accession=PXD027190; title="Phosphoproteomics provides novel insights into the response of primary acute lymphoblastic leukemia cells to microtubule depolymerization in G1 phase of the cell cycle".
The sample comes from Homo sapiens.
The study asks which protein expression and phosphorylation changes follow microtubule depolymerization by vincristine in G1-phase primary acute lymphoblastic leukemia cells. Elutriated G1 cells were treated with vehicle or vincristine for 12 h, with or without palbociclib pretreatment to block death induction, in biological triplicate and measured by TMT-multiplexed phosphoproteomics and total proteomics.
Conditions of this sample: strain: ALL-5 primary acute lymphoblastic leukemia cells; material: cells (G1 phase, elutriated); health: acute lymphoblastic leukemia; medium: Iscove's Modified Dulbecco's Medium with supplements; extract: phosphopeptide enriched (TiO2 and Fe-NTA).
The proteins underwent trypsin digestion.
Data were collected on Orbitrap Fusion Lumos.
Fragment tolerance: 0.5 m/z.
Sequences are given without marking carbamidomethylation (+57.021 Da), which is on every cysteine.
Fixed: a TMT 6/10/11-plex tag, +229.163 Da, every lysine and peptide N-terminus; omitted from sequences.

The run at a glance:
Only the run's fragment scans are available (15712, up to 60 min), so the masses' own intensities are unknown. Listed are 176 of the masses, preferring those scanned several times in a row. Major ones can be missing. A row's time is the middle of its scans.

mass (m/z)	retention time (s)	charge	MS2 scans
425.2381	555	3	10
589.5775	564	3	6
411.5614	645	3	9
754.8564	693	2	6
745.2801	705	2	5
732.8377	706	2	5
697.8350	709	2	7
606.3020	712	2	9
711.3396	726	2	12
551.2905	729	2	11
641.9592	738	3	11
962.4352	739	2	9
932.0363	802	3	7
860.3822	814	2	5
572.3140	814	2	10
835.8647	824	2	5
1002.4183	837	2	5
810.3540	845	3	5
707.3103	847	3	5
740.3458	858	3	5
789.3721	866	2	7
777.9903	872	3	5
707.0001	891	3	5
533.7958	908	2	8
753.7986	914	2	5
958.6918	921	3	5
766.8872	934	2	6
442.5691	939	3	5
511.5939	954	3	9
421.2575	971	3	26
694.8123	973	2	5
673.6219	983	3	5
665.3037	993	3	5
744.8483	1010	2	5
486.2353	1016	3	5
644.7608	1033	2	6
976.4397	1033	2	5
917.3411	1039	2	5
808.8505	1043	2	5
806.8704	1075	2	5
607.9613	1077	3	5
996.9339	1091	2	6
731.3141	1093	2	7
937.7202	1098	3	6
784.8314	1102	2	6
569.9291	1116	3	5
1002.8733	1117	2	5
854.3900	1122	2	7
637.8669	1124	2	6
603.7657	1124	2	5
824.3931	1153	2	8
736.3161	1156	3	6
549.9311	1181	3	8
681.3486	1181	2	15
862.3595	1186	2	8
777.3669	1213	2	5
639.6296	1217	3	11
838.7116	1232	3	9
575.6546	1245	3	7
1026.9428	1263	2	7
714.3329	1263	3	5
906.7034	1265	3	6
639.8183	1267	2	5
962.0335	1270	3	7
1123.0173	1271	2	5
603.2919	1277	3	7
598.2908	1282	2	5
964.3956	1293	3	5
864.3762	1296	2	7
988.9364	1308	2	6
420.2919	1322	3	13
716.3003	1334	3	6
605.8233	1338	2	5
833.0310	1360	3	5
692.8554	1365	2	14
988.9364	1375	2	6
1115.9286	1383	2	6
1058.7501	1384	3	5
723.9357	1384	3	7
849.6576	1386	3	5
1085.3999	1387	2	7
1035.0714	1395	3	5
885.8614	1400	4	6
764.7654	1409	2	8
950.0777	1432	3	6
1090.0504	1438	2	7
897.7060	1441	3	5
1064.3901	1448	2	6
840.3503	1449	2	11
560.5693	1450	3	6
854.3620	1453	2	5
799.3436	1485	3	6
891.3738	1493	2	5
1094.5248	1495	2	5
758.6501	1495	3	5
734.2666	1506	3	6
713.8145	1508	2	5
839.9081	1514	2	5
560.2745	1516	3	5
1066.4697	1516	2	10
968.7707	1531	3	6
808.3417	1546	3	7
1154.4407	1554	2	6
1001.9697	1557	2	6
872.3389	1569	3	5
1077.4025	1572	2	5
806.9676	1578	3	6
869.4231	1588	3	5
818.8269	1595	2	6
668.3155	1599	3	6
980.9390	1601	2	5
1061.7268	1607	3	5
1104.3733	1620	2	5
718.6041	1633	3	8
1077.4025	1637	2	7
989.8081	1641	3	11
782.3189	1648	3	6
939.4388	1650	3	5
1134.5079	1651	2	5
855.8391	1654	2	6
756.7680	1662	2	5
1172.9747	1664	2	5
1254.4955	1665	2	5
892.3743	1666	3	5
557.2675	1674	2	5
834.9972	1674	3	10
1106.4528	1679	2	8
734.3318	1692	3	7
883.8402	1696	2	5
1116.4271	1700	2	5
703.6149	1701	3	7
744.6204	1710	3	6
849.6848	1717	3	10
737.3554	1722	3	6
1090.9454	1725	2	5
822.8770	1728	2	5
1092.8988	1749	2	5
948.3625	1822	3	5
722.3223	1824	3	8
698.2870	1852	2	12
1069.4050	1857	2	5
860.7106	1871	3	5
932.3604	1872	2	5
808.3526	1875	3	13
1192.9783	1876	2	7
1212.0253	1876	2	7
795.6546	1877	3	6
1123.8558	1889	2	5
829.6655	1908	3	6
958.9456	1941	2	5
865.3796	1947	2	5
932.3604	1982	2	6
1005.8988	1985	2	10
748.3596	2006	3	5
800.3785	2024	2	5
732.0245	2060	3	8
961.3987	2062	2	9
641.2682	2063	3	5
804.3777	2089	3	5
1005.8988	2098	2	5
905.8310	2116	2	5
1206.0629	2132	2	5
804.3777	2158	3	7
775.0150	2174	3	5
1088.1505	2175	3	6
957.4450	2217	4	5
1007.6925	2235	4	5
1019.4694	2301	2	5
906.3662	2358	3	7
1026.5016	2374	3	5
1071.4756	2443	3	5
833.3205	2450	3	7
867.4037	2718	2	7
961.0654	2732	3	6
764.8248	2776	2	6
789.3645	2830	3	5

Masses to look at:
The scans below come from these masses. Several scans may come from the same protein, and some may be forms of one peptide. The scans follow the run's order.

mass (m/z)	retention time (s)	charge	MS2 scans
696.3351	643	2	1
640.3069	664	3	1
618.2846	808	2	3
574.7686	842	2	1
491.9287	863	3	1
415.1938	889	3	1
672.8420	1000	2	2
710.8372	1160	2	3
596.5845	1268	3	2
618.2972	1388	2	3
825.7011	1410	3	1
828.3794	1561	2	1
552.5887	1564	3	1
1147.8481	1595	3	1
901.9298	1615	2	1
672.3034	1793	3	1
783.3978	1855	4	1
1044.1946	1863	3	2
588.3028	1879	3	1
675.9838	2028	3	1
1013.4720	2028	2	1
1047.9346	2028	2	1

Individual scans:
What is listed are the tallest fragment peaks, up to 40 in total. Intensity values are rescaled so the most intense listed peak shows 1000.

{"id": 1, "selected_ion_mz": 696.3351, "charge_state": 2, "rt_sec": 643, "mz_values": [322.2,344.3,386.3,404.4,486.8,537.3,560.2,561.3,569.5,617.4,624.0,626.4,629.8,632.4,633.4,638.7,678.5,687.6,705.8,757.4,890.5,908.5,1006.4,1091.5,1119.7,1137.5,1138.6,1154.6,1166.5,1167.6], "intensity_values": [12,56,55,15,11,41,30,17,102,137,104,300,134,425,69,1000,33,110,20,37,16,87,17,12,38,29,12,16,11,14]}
Suggested sequence: RSQS[Phospho]SSQFR
Est. probability: 35%
Runners-up: RS[Phospho]QSSSQFR (prob. 25%); RSQSS[Phospho]SQFR (prob. 25%); anything else (prob. 15%)
Assignments (best match): 322.2 [y2] | 386.3 [b1] | 537.3 [y4] | 560.2 [b8-H3PO4++] | 624.0 [y5] | 687.6 [prec-H2O++] | 757.4 [b5-H3PO4] | 908.5 [y8-H3PO4] | 1119.7 [b8-H3PO4]

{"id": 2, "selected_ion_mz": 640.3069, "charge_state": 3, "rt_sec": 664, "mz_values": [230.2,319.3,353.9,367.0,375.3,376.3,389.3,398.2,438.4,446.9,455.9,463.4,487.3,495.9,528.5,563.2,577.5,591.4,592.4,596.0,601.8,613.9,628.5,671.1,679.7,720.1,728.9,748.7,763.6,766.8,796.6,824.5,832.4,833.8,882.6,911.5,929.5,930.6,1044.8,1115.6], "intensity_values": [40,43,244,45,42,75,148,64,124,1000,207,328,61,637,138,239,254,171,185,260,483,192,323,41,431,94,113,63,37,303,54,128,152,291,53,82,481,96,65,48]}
Suggested sequence: HRNS[Phospho]ADYSSESK
Est. probability: 99%
Assignments: 319.3 [b3++] | 353.9 [b4-H3PO4++] | 376.3 [y1] | 389.3 [b5-H3PO4++] | 438.4 [b5++] | 446.9 [b6-H3PO4++] | 463.4 [y2] | 495.9 [b6++] | 528.5 [b7-H3PO4++] | 577.5 [b7++] | 592.4 [y3] | 679.7 [b10-H3PO4++] | 720.1 [b10-H2O++] | 728.9 [b10++] | 763.6 [b11-H2O++] | 911.5 [y6-H2O] | 929.5 [y6] | 930.6 [y6 M+1] | 1115.6 [y8]

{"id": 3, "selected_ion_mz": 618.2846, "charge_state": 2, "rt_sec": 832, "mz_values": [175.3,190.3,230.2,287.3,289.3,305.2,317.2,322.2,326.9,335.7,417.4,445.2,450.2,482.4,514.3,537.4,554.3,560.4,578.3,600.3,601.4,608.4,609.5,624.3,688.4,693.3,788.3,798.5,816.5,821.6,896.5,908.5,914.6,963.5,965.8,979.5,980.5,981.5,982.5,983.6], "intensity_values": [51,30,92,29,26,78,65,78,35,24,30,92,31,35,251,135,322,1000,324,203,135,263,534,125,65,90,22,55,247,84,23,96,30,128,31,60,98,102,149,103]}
Suggested sequence: SQS[Phospho]SSQFR
Est. probability: 90%
Runners-up: SQSS[Phospho]SQFR (prob. 10%)
Assignments (best match): 175.3 [y1] | 289.3 [a1] | 305.2 [y2-NH3] | 317.2 [b1] | 322.2 [y2] | 417.4 [a2] | 445.2 [b2] | 450.2 [y3] | 514.3 [b3-H3PO4] | 537.4 [y4] | 609.5 [prec-H2O++] | 624.3 [y5] | 688.4 [b5-H3PO4] | 693.3 [y6-H3PO4] | 816.5 [b6-H3PO4] | 821.6 [y7-H3PO4] | 896.5 [b6-H2O] | 914.6 [b6] | 963.5 [b7-H3PO4]

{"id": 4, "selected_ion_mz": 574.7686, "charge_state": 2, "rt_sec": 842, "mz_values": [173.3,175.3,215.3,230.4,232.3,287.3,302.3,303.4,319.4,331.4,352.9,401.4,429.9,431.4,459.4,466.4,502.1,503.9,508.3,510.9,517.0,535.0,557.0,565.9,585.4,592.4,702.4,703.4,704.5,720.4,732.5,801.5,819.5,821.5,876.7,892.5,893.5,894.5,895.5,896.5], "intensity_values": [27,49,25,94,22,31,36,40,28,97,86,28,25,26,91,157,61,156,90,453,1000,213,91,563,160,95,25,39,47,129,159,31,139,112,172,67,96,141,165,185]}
Suggested sequence: TQGS[Phospho]FSGR
Est. probability: 95%
Runners-up: TQGSFS[Phospho]GR (prob. 5%)
Assignments (best match): 175.3 [y1] | 215.3 [y2-NH3] | 232.3 [y2] | 302.3 [y3-NH3] | 303.4 [a1] | 319.4 [y3] | 331.4 [b1] | 431.4 [a2] | 459.4 [b2] | 466.4 [y4] | 565.9 [prec-H2O++] | 585.4 [b4-H3PO4] | 592.4 [y6-H3PO4] | 720.4 [y7-H3PO4] | 732.5 [b5-H3PO4] | 801.5 [y7-NH3] | 819.5 [b6-H3PO4] | 876.7 [b7-H3PO4]

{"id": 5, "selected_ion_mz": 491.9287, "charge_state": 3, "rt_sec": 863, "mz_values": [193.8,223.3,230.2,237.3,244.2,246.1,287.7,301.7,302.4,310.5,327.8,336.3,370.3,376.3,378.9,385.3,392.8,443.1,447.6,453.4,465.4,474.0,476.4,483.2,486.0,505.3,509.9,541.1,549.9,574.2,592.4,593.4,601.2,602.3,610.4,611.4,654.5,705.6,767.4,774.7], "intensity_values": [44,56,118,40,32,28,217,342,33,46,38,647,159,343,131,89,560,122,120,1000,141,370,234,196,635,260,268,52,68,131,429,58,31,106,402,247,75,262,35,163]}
Suggested sequence: RSES[Phospho]LSEK
Est. probability: 98%
Assignments: 193.8 [b1++] | 237.3 [b2++] | 301.7 [b3++] | 336.3 [b4-H3PO4++] | 376.3 [y1] | 385.3 [b4++] | 392.8 [b5-H3PO4++] | 476.4 [b6-H2O++] | 486.0 [prec-H2O+++] | 505.3 [y2] | 549.9 [b7++] | 592.4 [y3] | 593.4 [y3 M+1] | 602.3 [b3]

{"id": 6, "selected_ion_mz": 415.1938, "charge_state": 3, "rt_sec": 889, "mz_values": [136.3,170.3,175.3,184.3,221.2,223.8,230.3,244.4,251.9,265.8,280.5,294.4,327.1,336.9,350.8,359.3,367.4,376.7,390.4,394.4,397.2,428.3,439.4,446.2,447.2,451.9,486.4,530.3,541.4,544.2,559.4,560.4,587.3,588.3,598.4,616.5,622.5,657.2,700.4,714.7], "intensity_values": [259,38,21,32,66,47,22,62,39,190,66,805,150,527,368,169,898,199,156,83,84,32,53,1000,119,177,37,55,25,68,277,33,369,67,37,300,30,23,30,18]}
Suggested sequence: HYGLSDS[Phospho]R
Est. probability: 99%
Assignments: 136.3 [immonium Y] | 175.3 [y1] | 184.3 [b1++] | 223.8 [y4-H3PO4++] | 265.8 [b2++] | 280.5 [y5-H3PO4++] | 294.4 [b3++] | 350.8 [b4++] | 359.3 [y3-H3PO4] | 367.4 [b1] | 390.4 [y7-H3PO4++] | 394.4 [b5++] | 439.4 [y7++] | 451.9 [b6++] | 486.4 [b7-H3PO4++] | 530.3 [b2] | 544.2 [y4] | 559.4 [a3 or y5-H3PO4] | 587.3 [b3] | 588.3 [b3 M+1] | 657.2 [y5] | 700.4 [b4]

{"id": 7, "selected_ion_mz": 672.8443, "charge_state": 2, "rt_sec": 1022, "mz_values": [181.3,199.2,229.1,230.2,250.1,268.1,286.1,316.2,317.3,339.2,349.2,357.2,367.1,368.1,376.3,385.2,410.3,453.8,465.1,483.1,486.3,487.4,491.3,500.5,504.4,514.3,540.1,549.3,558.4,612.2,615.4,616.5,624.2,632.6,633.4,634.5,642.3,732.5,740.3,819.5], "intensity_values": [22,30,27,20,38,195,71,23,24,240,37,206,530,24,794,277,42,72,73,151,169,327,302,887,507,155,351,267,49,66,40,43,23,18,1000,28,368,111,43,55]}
Suggested sequence: unidentified

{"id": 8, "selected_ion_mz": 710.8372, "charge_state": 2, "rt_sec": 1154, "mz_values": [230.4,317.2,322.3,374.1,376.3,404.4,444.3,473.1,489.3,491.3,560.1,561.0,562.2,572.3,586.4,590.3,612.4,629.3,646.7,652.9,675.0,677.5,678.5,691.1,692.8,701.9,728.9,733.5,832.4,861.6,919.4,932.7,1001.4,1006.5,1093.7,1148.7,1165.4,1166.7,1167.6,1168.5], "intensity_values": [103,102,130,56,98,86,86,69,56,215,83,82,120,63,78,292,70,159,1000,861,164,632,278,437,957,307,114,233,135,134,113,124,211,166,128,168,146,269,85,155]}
Suggested sequence: SSSVSPSAS[Phospho]FR
Est. probability: 98%
Assignments: 317.2 [b1] | 322.3 [y2] | 376.3 [a2] | 404.4 [b2] | 473.1 [b3-H2O] | 489.3 [y3] | 491.3 [b3] | 572.3 [b4-H2O] | 590.3 [b4] | 629.3 [y5-H2O] | 677.5 [b5] | 678.5 [b5 M+1] | 701.9 [prec-H2O++] | 733.5 [y7-H3PO4] | 832.4 [y8-H3PO4] | 861.6 [b7] | 919.4 [y9-H3PO4] | 932.7 [b8] | 1001.4 [b9-H3PO4] | 1006.5 [y10-H3PO4] | 1148.7 [b10-H3PO4]

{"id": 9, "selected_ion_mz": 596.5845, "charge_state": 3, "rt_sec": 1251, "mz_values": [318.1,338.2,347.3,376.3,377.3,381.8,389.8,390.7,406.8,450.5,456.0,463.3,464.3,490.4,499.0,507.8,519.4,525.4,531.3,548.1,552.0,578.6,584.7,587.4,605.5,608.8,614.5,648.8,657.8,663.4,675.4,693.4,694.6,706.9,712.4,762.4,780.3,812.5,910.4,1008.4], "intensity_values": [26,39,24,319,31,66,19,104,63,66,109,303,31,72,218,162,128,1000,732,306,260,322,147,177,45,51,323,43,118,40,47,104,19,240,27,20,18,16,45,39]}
Suggested sequence: S[Phospho]LSDS[Phospho]ESDDSK
Est. probability: 55%
Runners-up: SLS[Phospho]DS[Phospho]ESDDSK (prob. 30%); S[Phospho]LS[Phospho]DSESDDSK (prob. 15%)
Assignments (best match): 347.3 [y4++] | 376.3 [y1] | 377.3 [y1 M+1] | 381.8 [y5-H2O++] | 390.7 [y5++] | 463.3 [y2] | 464.3 [y2 M+1] | 548.1 [b7++] | 578.6 [y3] | 587.4 [y8-H2O++] | 614.5 [b9-H3PO4++ or b4-H3PO4] | 657.8 [b10-H3PO4++] | 663.4 [b9++] | 675.4 [y4-H2O] | 693.4 [y4] | 694.6 [y4 M+1] | 706.9 [b10++] | 712.4 [b4] | 780.3 [y5] | 910.4 [b6-H3PO4] | 1008.4 [b6]

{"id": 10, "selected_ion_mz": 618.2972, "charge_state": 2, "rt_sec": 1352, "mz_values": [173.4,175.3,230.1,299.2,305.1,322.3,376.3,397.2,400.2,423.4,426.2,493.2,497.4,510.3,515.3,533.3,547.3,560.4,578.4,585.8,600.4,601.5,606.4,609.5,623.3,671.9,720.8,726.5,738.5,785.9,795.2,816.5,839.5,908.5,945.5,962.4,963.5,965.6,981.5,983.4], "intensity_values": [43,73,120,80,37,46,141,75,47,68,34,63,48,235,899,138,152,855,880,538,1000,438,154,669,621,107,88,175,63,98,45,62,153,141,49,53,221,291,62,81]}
Suggested sequence: S[Phospho]TDISTFR
Est. probability: 99%
Assignments: 175.3 [y1] | 305.1 [y2-NH3] | 322.3 [y2] | 397.2 [b1] | 400.2 [b2-H3PO4] | 423.4 [y3] | 493.2 [y4-NH3] | 510.3 [y4] | 515.3 [b3-H3PO4] | 606.4 [y5-NH3] | 609.5 [prec-H2O++] | 623.3 [y5] | 726.5 [b4] | 738.5 [y6] | 816.5 [b6-H3PO4] | 839.5 [y7] | 963.5 [b7-H3PO4]

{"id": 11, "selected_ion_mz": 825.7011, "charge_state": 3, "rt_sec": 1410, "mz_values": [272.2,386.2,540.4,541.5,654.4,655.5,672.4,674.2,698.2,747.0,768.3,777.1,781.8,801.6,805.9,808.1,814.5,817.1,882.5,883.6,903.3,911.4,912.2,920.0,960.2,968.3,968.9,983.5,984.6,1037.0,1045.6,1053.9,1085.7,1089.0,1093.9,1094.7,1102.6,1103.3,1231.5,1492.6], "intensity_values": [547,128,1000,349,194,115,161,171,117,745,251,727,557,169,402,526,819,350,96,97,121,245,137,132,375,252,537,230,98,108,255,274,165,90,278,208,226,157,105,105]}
Suggested sequence: LNSQDS[Phospho]YNNFTNNNPGNPR
Est. probability: 55%
Runners-up: LNSQDSY[Phospho]NNFTNNNPGNPR (prob. 40%); LNS[Phospho]QDSYNNFTNNNPGNPR (prob. 5%)
Assignments (best match): 272.2 [y2] | 386.2 [y3] | 540.4 [y5] | 541.5 [y5 M+1] | 654.4 [y6] | 672.4 [b4] | 698.2 [b10-H3PO4++] | 747.0 [b10++] | 768.3 [y7] | 882.5 [y8] | 911.4 [b13++] | 968.3 [b15-H3PO4++ or b14++] | 983.5 [y9] | 984.6 [y9 M+1] | 1045.6 [b16++] | 1053.9 [b17-H3PO4++] | 1093.9 [b17-H2O++ or b17-NH3++] | 1102.6 [b17++] | 1231.5 [b8] | 1492.6 [b10]

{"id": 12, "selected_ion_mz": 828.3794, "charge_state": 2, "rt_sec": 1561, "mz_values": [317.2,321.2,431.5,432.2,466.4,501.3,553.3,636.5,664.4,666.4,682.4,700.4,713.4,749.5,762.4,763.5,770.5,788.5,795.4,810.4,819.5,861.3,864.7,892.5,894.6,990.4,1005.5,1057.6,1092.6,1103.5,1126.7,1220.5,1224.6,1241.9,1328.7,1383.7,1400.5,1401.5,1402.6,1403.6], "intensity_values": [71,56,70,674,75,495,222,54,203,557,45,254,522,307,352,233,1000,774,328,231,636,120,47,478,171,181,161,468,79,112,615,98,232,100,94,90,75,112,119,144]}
Suggested sequence: SDS[Phospho]YVELSQYR
Est. probability: 99%
Assignments: 317.2 [b1] | 321.2 [y2-NH3] | 432.2 [b2] | 466.4 [y3] | 501.3 [b3-H3PO4] | 553.3 [y4] | 664.4 [b4-H3PO4] | 666.4 [y5] | 762.4 [b4] | 795.4 [y6] | 819.5 [prec-H2O++] | 861.3 [b5] | 892.5 [b6-H3PO4] | 894.6 [y7] | 990.4 [b6] | 1005.5 [b7-H3PO4] | 1057.6 [y8] | 1092.6 [b8-H3PO4] | 1103.5 [b7] | 1126.7 [y9-H3PO4] | 1220.5 [b9-H3PO4] | 1224.6 [y9] | 1383.7 [b10-H3PO4]

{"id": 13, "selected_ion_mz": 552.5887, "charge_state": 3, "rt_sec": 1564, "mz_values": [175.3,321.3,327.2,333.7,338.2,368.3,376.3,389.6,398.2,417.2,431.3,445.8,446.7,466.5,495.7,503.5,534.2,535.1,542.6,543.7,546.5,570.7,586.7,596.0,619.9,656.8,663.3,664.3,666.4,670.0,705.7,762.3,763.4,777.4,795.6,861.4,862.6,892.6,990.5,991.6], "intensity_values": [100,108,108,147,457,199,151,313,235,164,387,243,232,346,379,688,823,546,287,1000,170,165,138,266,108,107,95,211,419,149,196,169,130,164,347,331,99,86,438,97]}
The same neutral mass as scan 12, at another charge and at about the same time. Shared peaks include scan 12's b4, b5, b6, y3, y5 and y6.
Suggested sequence: SDS[Phospho]YVELSQYR
Est. probability: 55%
Runners-up: S[Phospho]DSYVELSQYR (prob. 40%)
Assignments (best match): 175.3 [y1] | 321.3 [y2-NH3] | 333.7 [y5++] | 338.2 [y2] | 398.2 [y6++] | 431.3 [b5++] | 466.5 [y3] | 495.7 [b6++] | 503.5 [b7-H3PO4++] | 596.0 [b8++] | 664.3 [b4-H3PO4] | 666.4 [y5] | 762.3 [b4] | 795.6 [y6] | 861.4 [b5] | 862.6 [b5 M+1] | 990.5 [b6] | 991.6 [b6 M+1]

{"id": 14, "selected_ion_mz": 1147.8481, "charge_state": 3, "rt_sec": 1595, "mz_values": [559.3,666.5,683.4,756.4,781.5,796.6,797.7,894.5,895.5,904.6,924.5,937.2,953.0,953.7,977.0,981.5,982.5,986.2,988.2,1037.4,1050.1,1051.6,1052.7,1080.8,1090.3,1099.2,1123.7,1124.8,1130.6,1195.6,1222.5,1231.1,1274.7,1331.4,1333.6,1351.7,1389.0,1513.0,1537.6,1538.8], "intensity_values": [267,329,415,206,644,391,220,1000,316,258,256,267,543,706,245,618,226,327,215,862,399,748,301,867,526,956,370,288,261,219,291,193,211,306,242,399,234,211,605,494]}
Suggested sequence: AS[Phospho]VVDPSTESSPAPQEGSEQPASPAS[Phospho]PLSSR
Est. probability: 80%
Runners-up: anything else (prob. 20%)
Assignments: 559.3 [y5] | 666.5 [b4] | 683.4 [b5-H3PO4] | 781.5 [b5] | 796.6 [y8-H3PO4] | 797.7 [y8-H3PO4 M+1] | 894.5 [y8] | 895.5 [y8 M+1] | 904.6 [y17++] | 953.0 [y18++] | 981.5 [y9] | 982.5 [y9 M+1] | 988.2 [y20-H3PO4++ or y19++] | 1037.4 [y20++] | 1051.6 [y11-H3PO4] | 1080.8 [y21++] | 1195.6 [b9 or b21++] | 1231.1 [b22++] | 1331.4 [y26++] | 1351.7 [b11-H2O] | 1389.0 [y27++] | 1537.6 [b13] | 1538.8 [b13 M+1]

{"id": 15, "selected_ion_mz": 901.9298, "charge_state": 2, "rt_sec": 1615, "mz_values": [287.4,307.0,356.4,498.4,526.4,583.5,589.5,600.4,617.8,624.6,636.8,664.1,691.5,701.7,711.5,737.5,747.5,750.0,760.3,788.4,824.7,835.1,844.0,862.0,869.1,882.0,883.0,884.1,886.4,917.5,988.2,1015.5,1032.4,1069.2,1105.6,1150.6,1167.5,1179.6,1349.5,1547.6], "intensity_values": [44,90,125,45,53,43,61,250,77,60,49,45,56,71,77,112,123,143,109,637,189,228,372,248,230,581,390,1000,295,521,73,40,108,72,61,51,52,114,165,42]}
Suggested sequence: GS[Phospho]GIFDESTPVQTR
Est. probability: 99%
Assignments: 356.4 [b2-H3PO4] | 526.4 [b4-H3PO4] | 600.4 [y5] | 750.0 [y13-H2O++] | 788.4 [y7 or b6-H3PO4] | 886.4 [b6] | 917.5 [y8] | 1032.4 [y9] | 1105.6 [b9-H3PO4] | 1179.6 [y10] | 1349.5 [y12]

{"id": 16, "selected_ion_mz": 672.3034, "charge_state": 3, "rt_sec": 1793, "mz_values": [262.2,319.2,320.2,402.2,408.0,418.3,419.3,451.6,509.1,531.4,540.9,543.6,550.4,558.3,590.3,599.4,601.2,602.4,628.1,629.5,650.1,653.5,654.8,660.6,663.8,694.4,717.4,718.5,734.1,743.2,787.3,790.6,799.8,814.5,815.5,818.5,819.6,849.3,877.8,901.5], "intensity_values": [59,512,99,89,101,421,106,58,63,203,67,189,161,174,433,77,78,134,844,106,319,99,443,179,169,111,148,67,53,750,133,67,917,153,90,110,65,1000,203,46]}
Suggested sequence: GDPEWSS[Phospho]ETDALVGSR
Est. probability: 80%
Runners-up: GDPEWS[Phospho]SETDALVGSR (prob. 15%)
Assignments (best match): 262.2 [y2] | 319.2 [y3] | 402.2 [b2] | 418.3 [y4] | 419.3 [y4 M+1] | 509.1 [y10-H3PO4++] | 531.4 [y5] | 550.4 [b8-H3PO4++] | 590.3 [b8-H2O++] | 599.4 [b8++] | 602.4 [y6] | 650.1 [b9++] | 717.4 [y7] | 718.5 [y7 M+1] | 743.2 [b11++] | 799.8 [b12++ or b13-H3PO4++] | 814.5 [b5] | 815.5 [b5 M+1] | 818.5 [y8] | 819.6 [y8 M+1] | 849.3 [b13++] | 877.8 [b14++] | 901.5 [b6]

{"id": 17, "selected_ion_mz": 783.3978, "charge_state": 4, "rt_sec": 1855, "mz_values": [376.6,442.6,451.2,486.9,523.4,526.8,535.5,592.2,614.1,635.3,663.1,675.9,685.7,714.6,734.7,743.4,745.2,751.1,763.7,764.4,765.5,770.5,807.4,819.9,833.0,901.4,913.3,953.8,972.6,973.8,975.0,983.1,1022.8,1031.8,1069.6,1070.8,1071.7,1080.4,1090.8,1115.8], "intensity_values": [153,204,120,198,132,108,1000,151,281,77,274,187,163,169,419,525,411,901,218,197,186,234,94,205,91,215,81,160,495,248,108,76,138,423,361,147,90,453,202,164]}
Suggested sequence: TAPTSTIAPGVVMASS[Phospho]PALPTQPAEEAAR
Est. probability: 80%
Runners-up: TAPTSTIAPGVVMAS[Phospho]SPALPTQPAEEAAR (prob. 5%)
Assignments (best match): 486.9 [y9++ or b8++] | 535.5 [y10++ or b9++] | 675.9 [y13++] | 743.4 [y7] | 770.5 [b6-H2O] | 807.4 [b15++] | 901.4 [b7] | 953.8 [y18++] | 972.6 [b8 or y9] | 1031.8 [b19++ or y20++] | 1069.6 [y10 or b9] | 1080.4 [b20++ or y21++] | 1115.8 [y22++]

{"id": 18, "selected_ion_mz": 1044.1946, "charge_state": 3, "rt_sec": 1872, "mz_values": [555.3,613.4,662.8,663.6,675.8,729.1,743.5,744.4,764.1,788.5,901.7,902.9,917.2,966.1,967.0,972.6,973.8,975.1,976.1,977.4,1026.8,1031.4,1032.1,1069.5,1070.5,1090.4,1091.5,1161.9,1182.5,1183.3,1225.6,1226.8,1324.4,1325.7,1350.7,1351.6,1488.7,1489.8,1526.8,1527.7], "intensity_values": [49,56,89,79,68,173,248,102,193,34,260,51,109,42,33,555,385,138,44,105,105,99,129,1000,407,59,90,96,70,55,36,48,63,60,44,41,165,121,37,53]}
Suggested sequence: TAPTSTIAPGVVMASS[Phospho]PALPTQPAEEAAR
Est. probability: 75%
Runners-up: TAPTSTIAPGVVMAS[Phospho]SPALPTQPAEEAAR (prob. 15%)
Assignments (best match): 675.8 [y13++] | 743.5 [y7] | 744.4 [y7 M+1] | 764.1 [b14++] | 788.5 [b6] | 901.7 [b7] | 966.1 [b18-H2O++] | 972.6 [y9 or b8] | 975.1 [b18++] | 1069.5 [y10] | 1070.5 [y10 M+1] | 1182.5 [y11] | 1225.6 [b11] | 1350.7 [y13] | 1526.8 [b14]

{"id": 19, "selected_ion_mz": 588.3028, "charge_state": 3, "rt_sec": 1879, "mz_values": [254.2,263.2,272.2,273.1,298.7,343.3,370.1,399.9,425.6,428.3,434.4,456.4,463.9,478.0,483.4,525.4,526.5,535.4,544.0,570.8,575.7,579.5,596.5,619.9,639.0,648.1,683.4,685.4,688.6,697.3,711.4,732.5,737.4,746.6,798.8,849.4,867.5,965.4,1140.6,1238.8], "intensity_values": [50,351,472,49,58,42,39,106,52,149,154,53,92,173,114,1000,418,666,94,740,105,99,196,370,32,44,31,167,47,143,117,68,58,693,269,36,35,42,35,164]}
Suggested sequence: ILNDLSS[Phospho]DAPGVPR
Est. probability: 90%
Runners-up: ILNDLS[Phospho]SDAPGVPR (prob. 10%)
Assignments (best match): 254.2 [y2-H2O] | 263.2 [y5++] | 272.2 [y2] | 298.7 [y6++] | 343.3 [b1] | 399.9 [b5++] | 428.3 [y4] | 434.4 [y9-H3PO4++] | 456.4 [b2] | 478.0 [b7-H3PO4++] | 483.4 [y9++] | 525.4 [y5] | 526.5 [y5 M+1] | 535.4 [b8-H3PO4++] | 570.8 [b9-H3PO4++] | 596.5 [y6] | 619.9 [b9++] | 648.1 [b11-H3PO4++] | 685.4 [b4] | 697.3 [b11++ or b12-H3PO4++] | 711.4 [y7] | 737.4 [b12-H2O++] | 746.6 [b12++] | 965.4 [y9] | 1140.6 [b9-H3PO4] | 1238.8 [b9]

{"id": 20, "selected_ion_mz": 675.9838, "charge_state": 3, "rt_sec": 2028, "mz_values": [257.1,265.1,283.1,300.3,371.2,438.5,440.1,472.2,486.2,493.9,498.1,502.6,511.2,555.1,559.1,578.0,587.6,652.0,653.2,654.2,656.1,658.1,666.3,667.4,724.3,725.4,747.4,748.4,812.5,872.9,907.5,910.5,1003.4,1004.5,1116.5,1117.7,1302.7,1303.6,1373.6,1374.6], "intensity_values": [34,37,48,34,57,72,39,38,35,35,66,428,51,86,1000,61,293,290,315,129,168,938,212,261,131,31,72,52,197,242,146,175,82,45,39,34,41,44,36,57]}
Suggested sequence: LEFQQQLGEAPSDAS[Phospho]P
Est. probability: 98%
Assignments: 265.1 [y2-H2O] | 283.1 [y2] | 371.2 [y4-H3PO4] | 472.2 [b2] | 502.6 [b6++] | 555.1 [y6-H3PO4] | 559.1 [b7++] | 587.6 [b8++] | 652.0 [b9++] | 653.2 [y6] | 654.2 [y6 M+1] | 724.3 [y7] | 725.4 [y7 M+1] | 747.4 [b4] | 812.5 [y9-H3PO4] | 872.9 [b14++] | 910.5 [y9] | 1003.4 [b6] | 1004.5 [b6 M+1] | 1116.5 [b7] | 1117.7 [b7 M+1] | 1302.7 [b9] | 1373.6 [b10]

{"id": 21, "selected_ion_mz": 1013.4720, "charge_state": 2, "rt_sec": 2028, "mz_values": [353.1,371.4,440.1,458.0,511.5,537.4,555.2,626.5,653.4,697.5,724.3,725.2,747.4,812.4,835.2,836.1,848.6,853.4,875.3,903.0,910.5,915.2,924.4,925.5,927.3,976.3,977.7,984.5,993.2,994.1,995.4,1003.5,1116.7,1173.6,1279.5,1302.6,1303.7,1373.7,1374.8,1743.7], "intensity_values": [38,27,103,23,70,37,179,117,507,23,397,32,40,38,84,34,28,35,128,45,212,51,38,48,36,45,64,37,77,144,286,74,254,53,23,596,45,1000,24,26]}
Same neutral mass as scan 20, in a different charge state and at about the same time. Recurring here: scan 20's b4, b6, b7, b9, b10, y6, y7 and y9.
Suggested sequence: LEFQQQLGEAPSDAS[Phospho]P
Est. probability: 98%
Assignments: 555.2 [y6-H3PO4] | 626.5 [y7-H3PO4] | 653.4 [y6] | 724.3 [y7] | 725.2 [y7 M+1] | 747.4 [b4] | 812.4 [y9-H3PO4] | 835.2 [y8-H2O] | 836.1 [y8-H2O M+1] | 875.3 [b5] | 910.5 [y9] | 925.5 [y10-H3PO4] | 1003.5 [b6] | 1116.7 [b7] | 1173.6 [b8] | 1279.5 [y12] | 1302.6 [b9] | 1303.7 [b9 M+1] | 1373.7 [b10] | 1374.8 [b10 M+1] | 1743.7 [b14]

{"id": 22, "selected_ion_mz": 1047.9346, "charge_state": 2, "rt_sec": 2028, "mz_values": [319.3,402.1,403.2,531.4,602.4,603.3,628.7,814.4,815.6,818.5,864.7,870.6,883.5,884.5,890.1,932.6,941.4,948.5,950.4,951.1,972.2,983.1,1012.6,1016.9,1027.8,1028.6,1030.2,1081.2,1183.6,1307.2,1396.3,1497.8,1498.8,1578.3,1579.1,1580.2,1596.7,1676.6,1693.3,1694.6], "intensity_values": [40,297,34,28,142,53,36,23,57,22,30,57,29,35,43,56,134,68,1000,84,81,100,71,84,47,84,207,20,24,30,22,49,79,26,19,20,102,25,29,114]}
Suggested sequence: GDPEWS[Phospho]S[Phospho]ETDALVGSR
Est. probability: 85%
Runners-up: GDPEWS[Phospho]SET[Phospho]DALVGSR (prob. 5%)
Assignments (best match): 319.3 [y3] | 402.1 [b2] | 403.2 [b2 M+1] | 531.4 [y5] | 602.4 [y6] | 603.3 [y6 M+1] | 814.4 [b5] | 818.5 [y8] | 883.5 [b6-H3PO4] | 1016.9 [y10-H3PO4] | 1183.6 [y11-H3PO4] | 1498.8 [y13-H3PO4] | 1596.7 [y13] | 1676.6 [y14-NH3]

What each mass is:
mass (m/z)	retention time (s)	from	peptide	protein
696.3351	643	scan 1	RSQS[Phospho]SSQFR (site uncertain)	PPP2R5E
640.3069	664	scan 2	HRNS[Phospho]ADYSSESK	TLE4
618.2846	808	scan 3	SQS[Phospho]SSQFR (site uncertain)	PPP2R5E
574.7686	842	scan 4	TQGS[Phospho]FSGR (site uncertain)	TMEM179B
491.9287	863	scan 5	RSES[Phospho]LSEK	SYNPO2
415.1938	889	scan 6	HYGLSDS[Phospho]R	MTF2
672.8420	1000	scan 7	not assigned	-
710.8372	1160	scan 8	SSSVSPSAS[Phospho]FR	TLE4
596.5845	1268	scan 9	S[Phospho]LSDS[Phospho]ESDDSK (site uncertain)	CBX3
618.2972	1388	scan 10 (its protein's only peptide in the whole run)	S[Phospho]TDISTFR	GHDC (rests on one peptide)
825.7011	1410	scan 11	LNSQDS[Phospho]YNNFTNNNPGNPR (site uncertain)	BCAS3
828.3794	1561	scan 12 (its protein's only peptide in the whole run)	SDS[Phospho]YVELSQYR	NCBP2 (rests on one peptide)
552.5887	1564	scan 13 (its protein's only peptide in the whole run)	SDS[Phospho]YVELSQYR (site uncertain)	NCBP2 (rests on one peptide)
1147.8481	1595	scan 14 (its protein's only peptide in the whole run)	AS[Phospho]VVDPSTESSPAPQEGSEQPASPAS[Phospho]PLSSR (uncertain)	TBC1D9B, if the peptide is right (rests on one peptide)
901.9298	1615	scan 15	GS[Phospho]GIFDESTPVQTR	JPT2
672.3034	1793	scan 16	GDPEWSS[Phospho]ETDALVGSR (site uncertain)	TMEM179B
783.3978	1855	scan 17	TAPTSTIAPGVVMASS[Phospho]PALPTQPAEEAAR (site uncertain)	CREB1
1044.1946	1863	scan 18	TAPTSTIAPGVVMASS[Phospho]PALPTQPAEEAAR (site uncertain)	CREB1
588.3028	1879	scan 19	ILNDLSS[Phospho]DAPGVPR (site uncertain)	CREB1
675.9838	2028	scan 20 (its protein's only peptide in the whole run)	LEFQQQLGEAPSDAS[Phospho]P	BBLN (rests on one peptide)
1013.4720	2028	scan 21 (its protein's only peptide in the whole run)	LEFQQQLGEAPSDAS[Phospho]P	BBLN (rests on one peptide)
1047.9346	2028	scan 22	GDPEWS[Phospho]S[Phospho]ETDALVGSR (site uncertain)	TMEM179B

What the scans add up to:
- Scans 1 and 3: 2 peptides of Serine/threonine-protein phosphatase 2A 56 kDa regulatory subunit epsilon isoform (PPP2R5E, Q16537). These scans cover residues 29-37 of its 467 residues.
- Scans 2 and 8: 2 peptides of Transducin-like enhancer protein 4 (TLE4, Q04727). These scans cover residues 204-214 and 219-230 of its 773 residues.
- Scans 4, 16 and 22: 2 peptides of Transmembrane protein 179B (TMEM179B, Q7Z7N9). These scans cover residues 31-38 and 200-215 of its 219 residues.
- Scans 17, 18 and 19: 2 peptides of Cyclic AMP-responsive element-binding protein 1 (CREB1, P16220). These scans cover residues 123-136 and 242-270 of its 327 residues.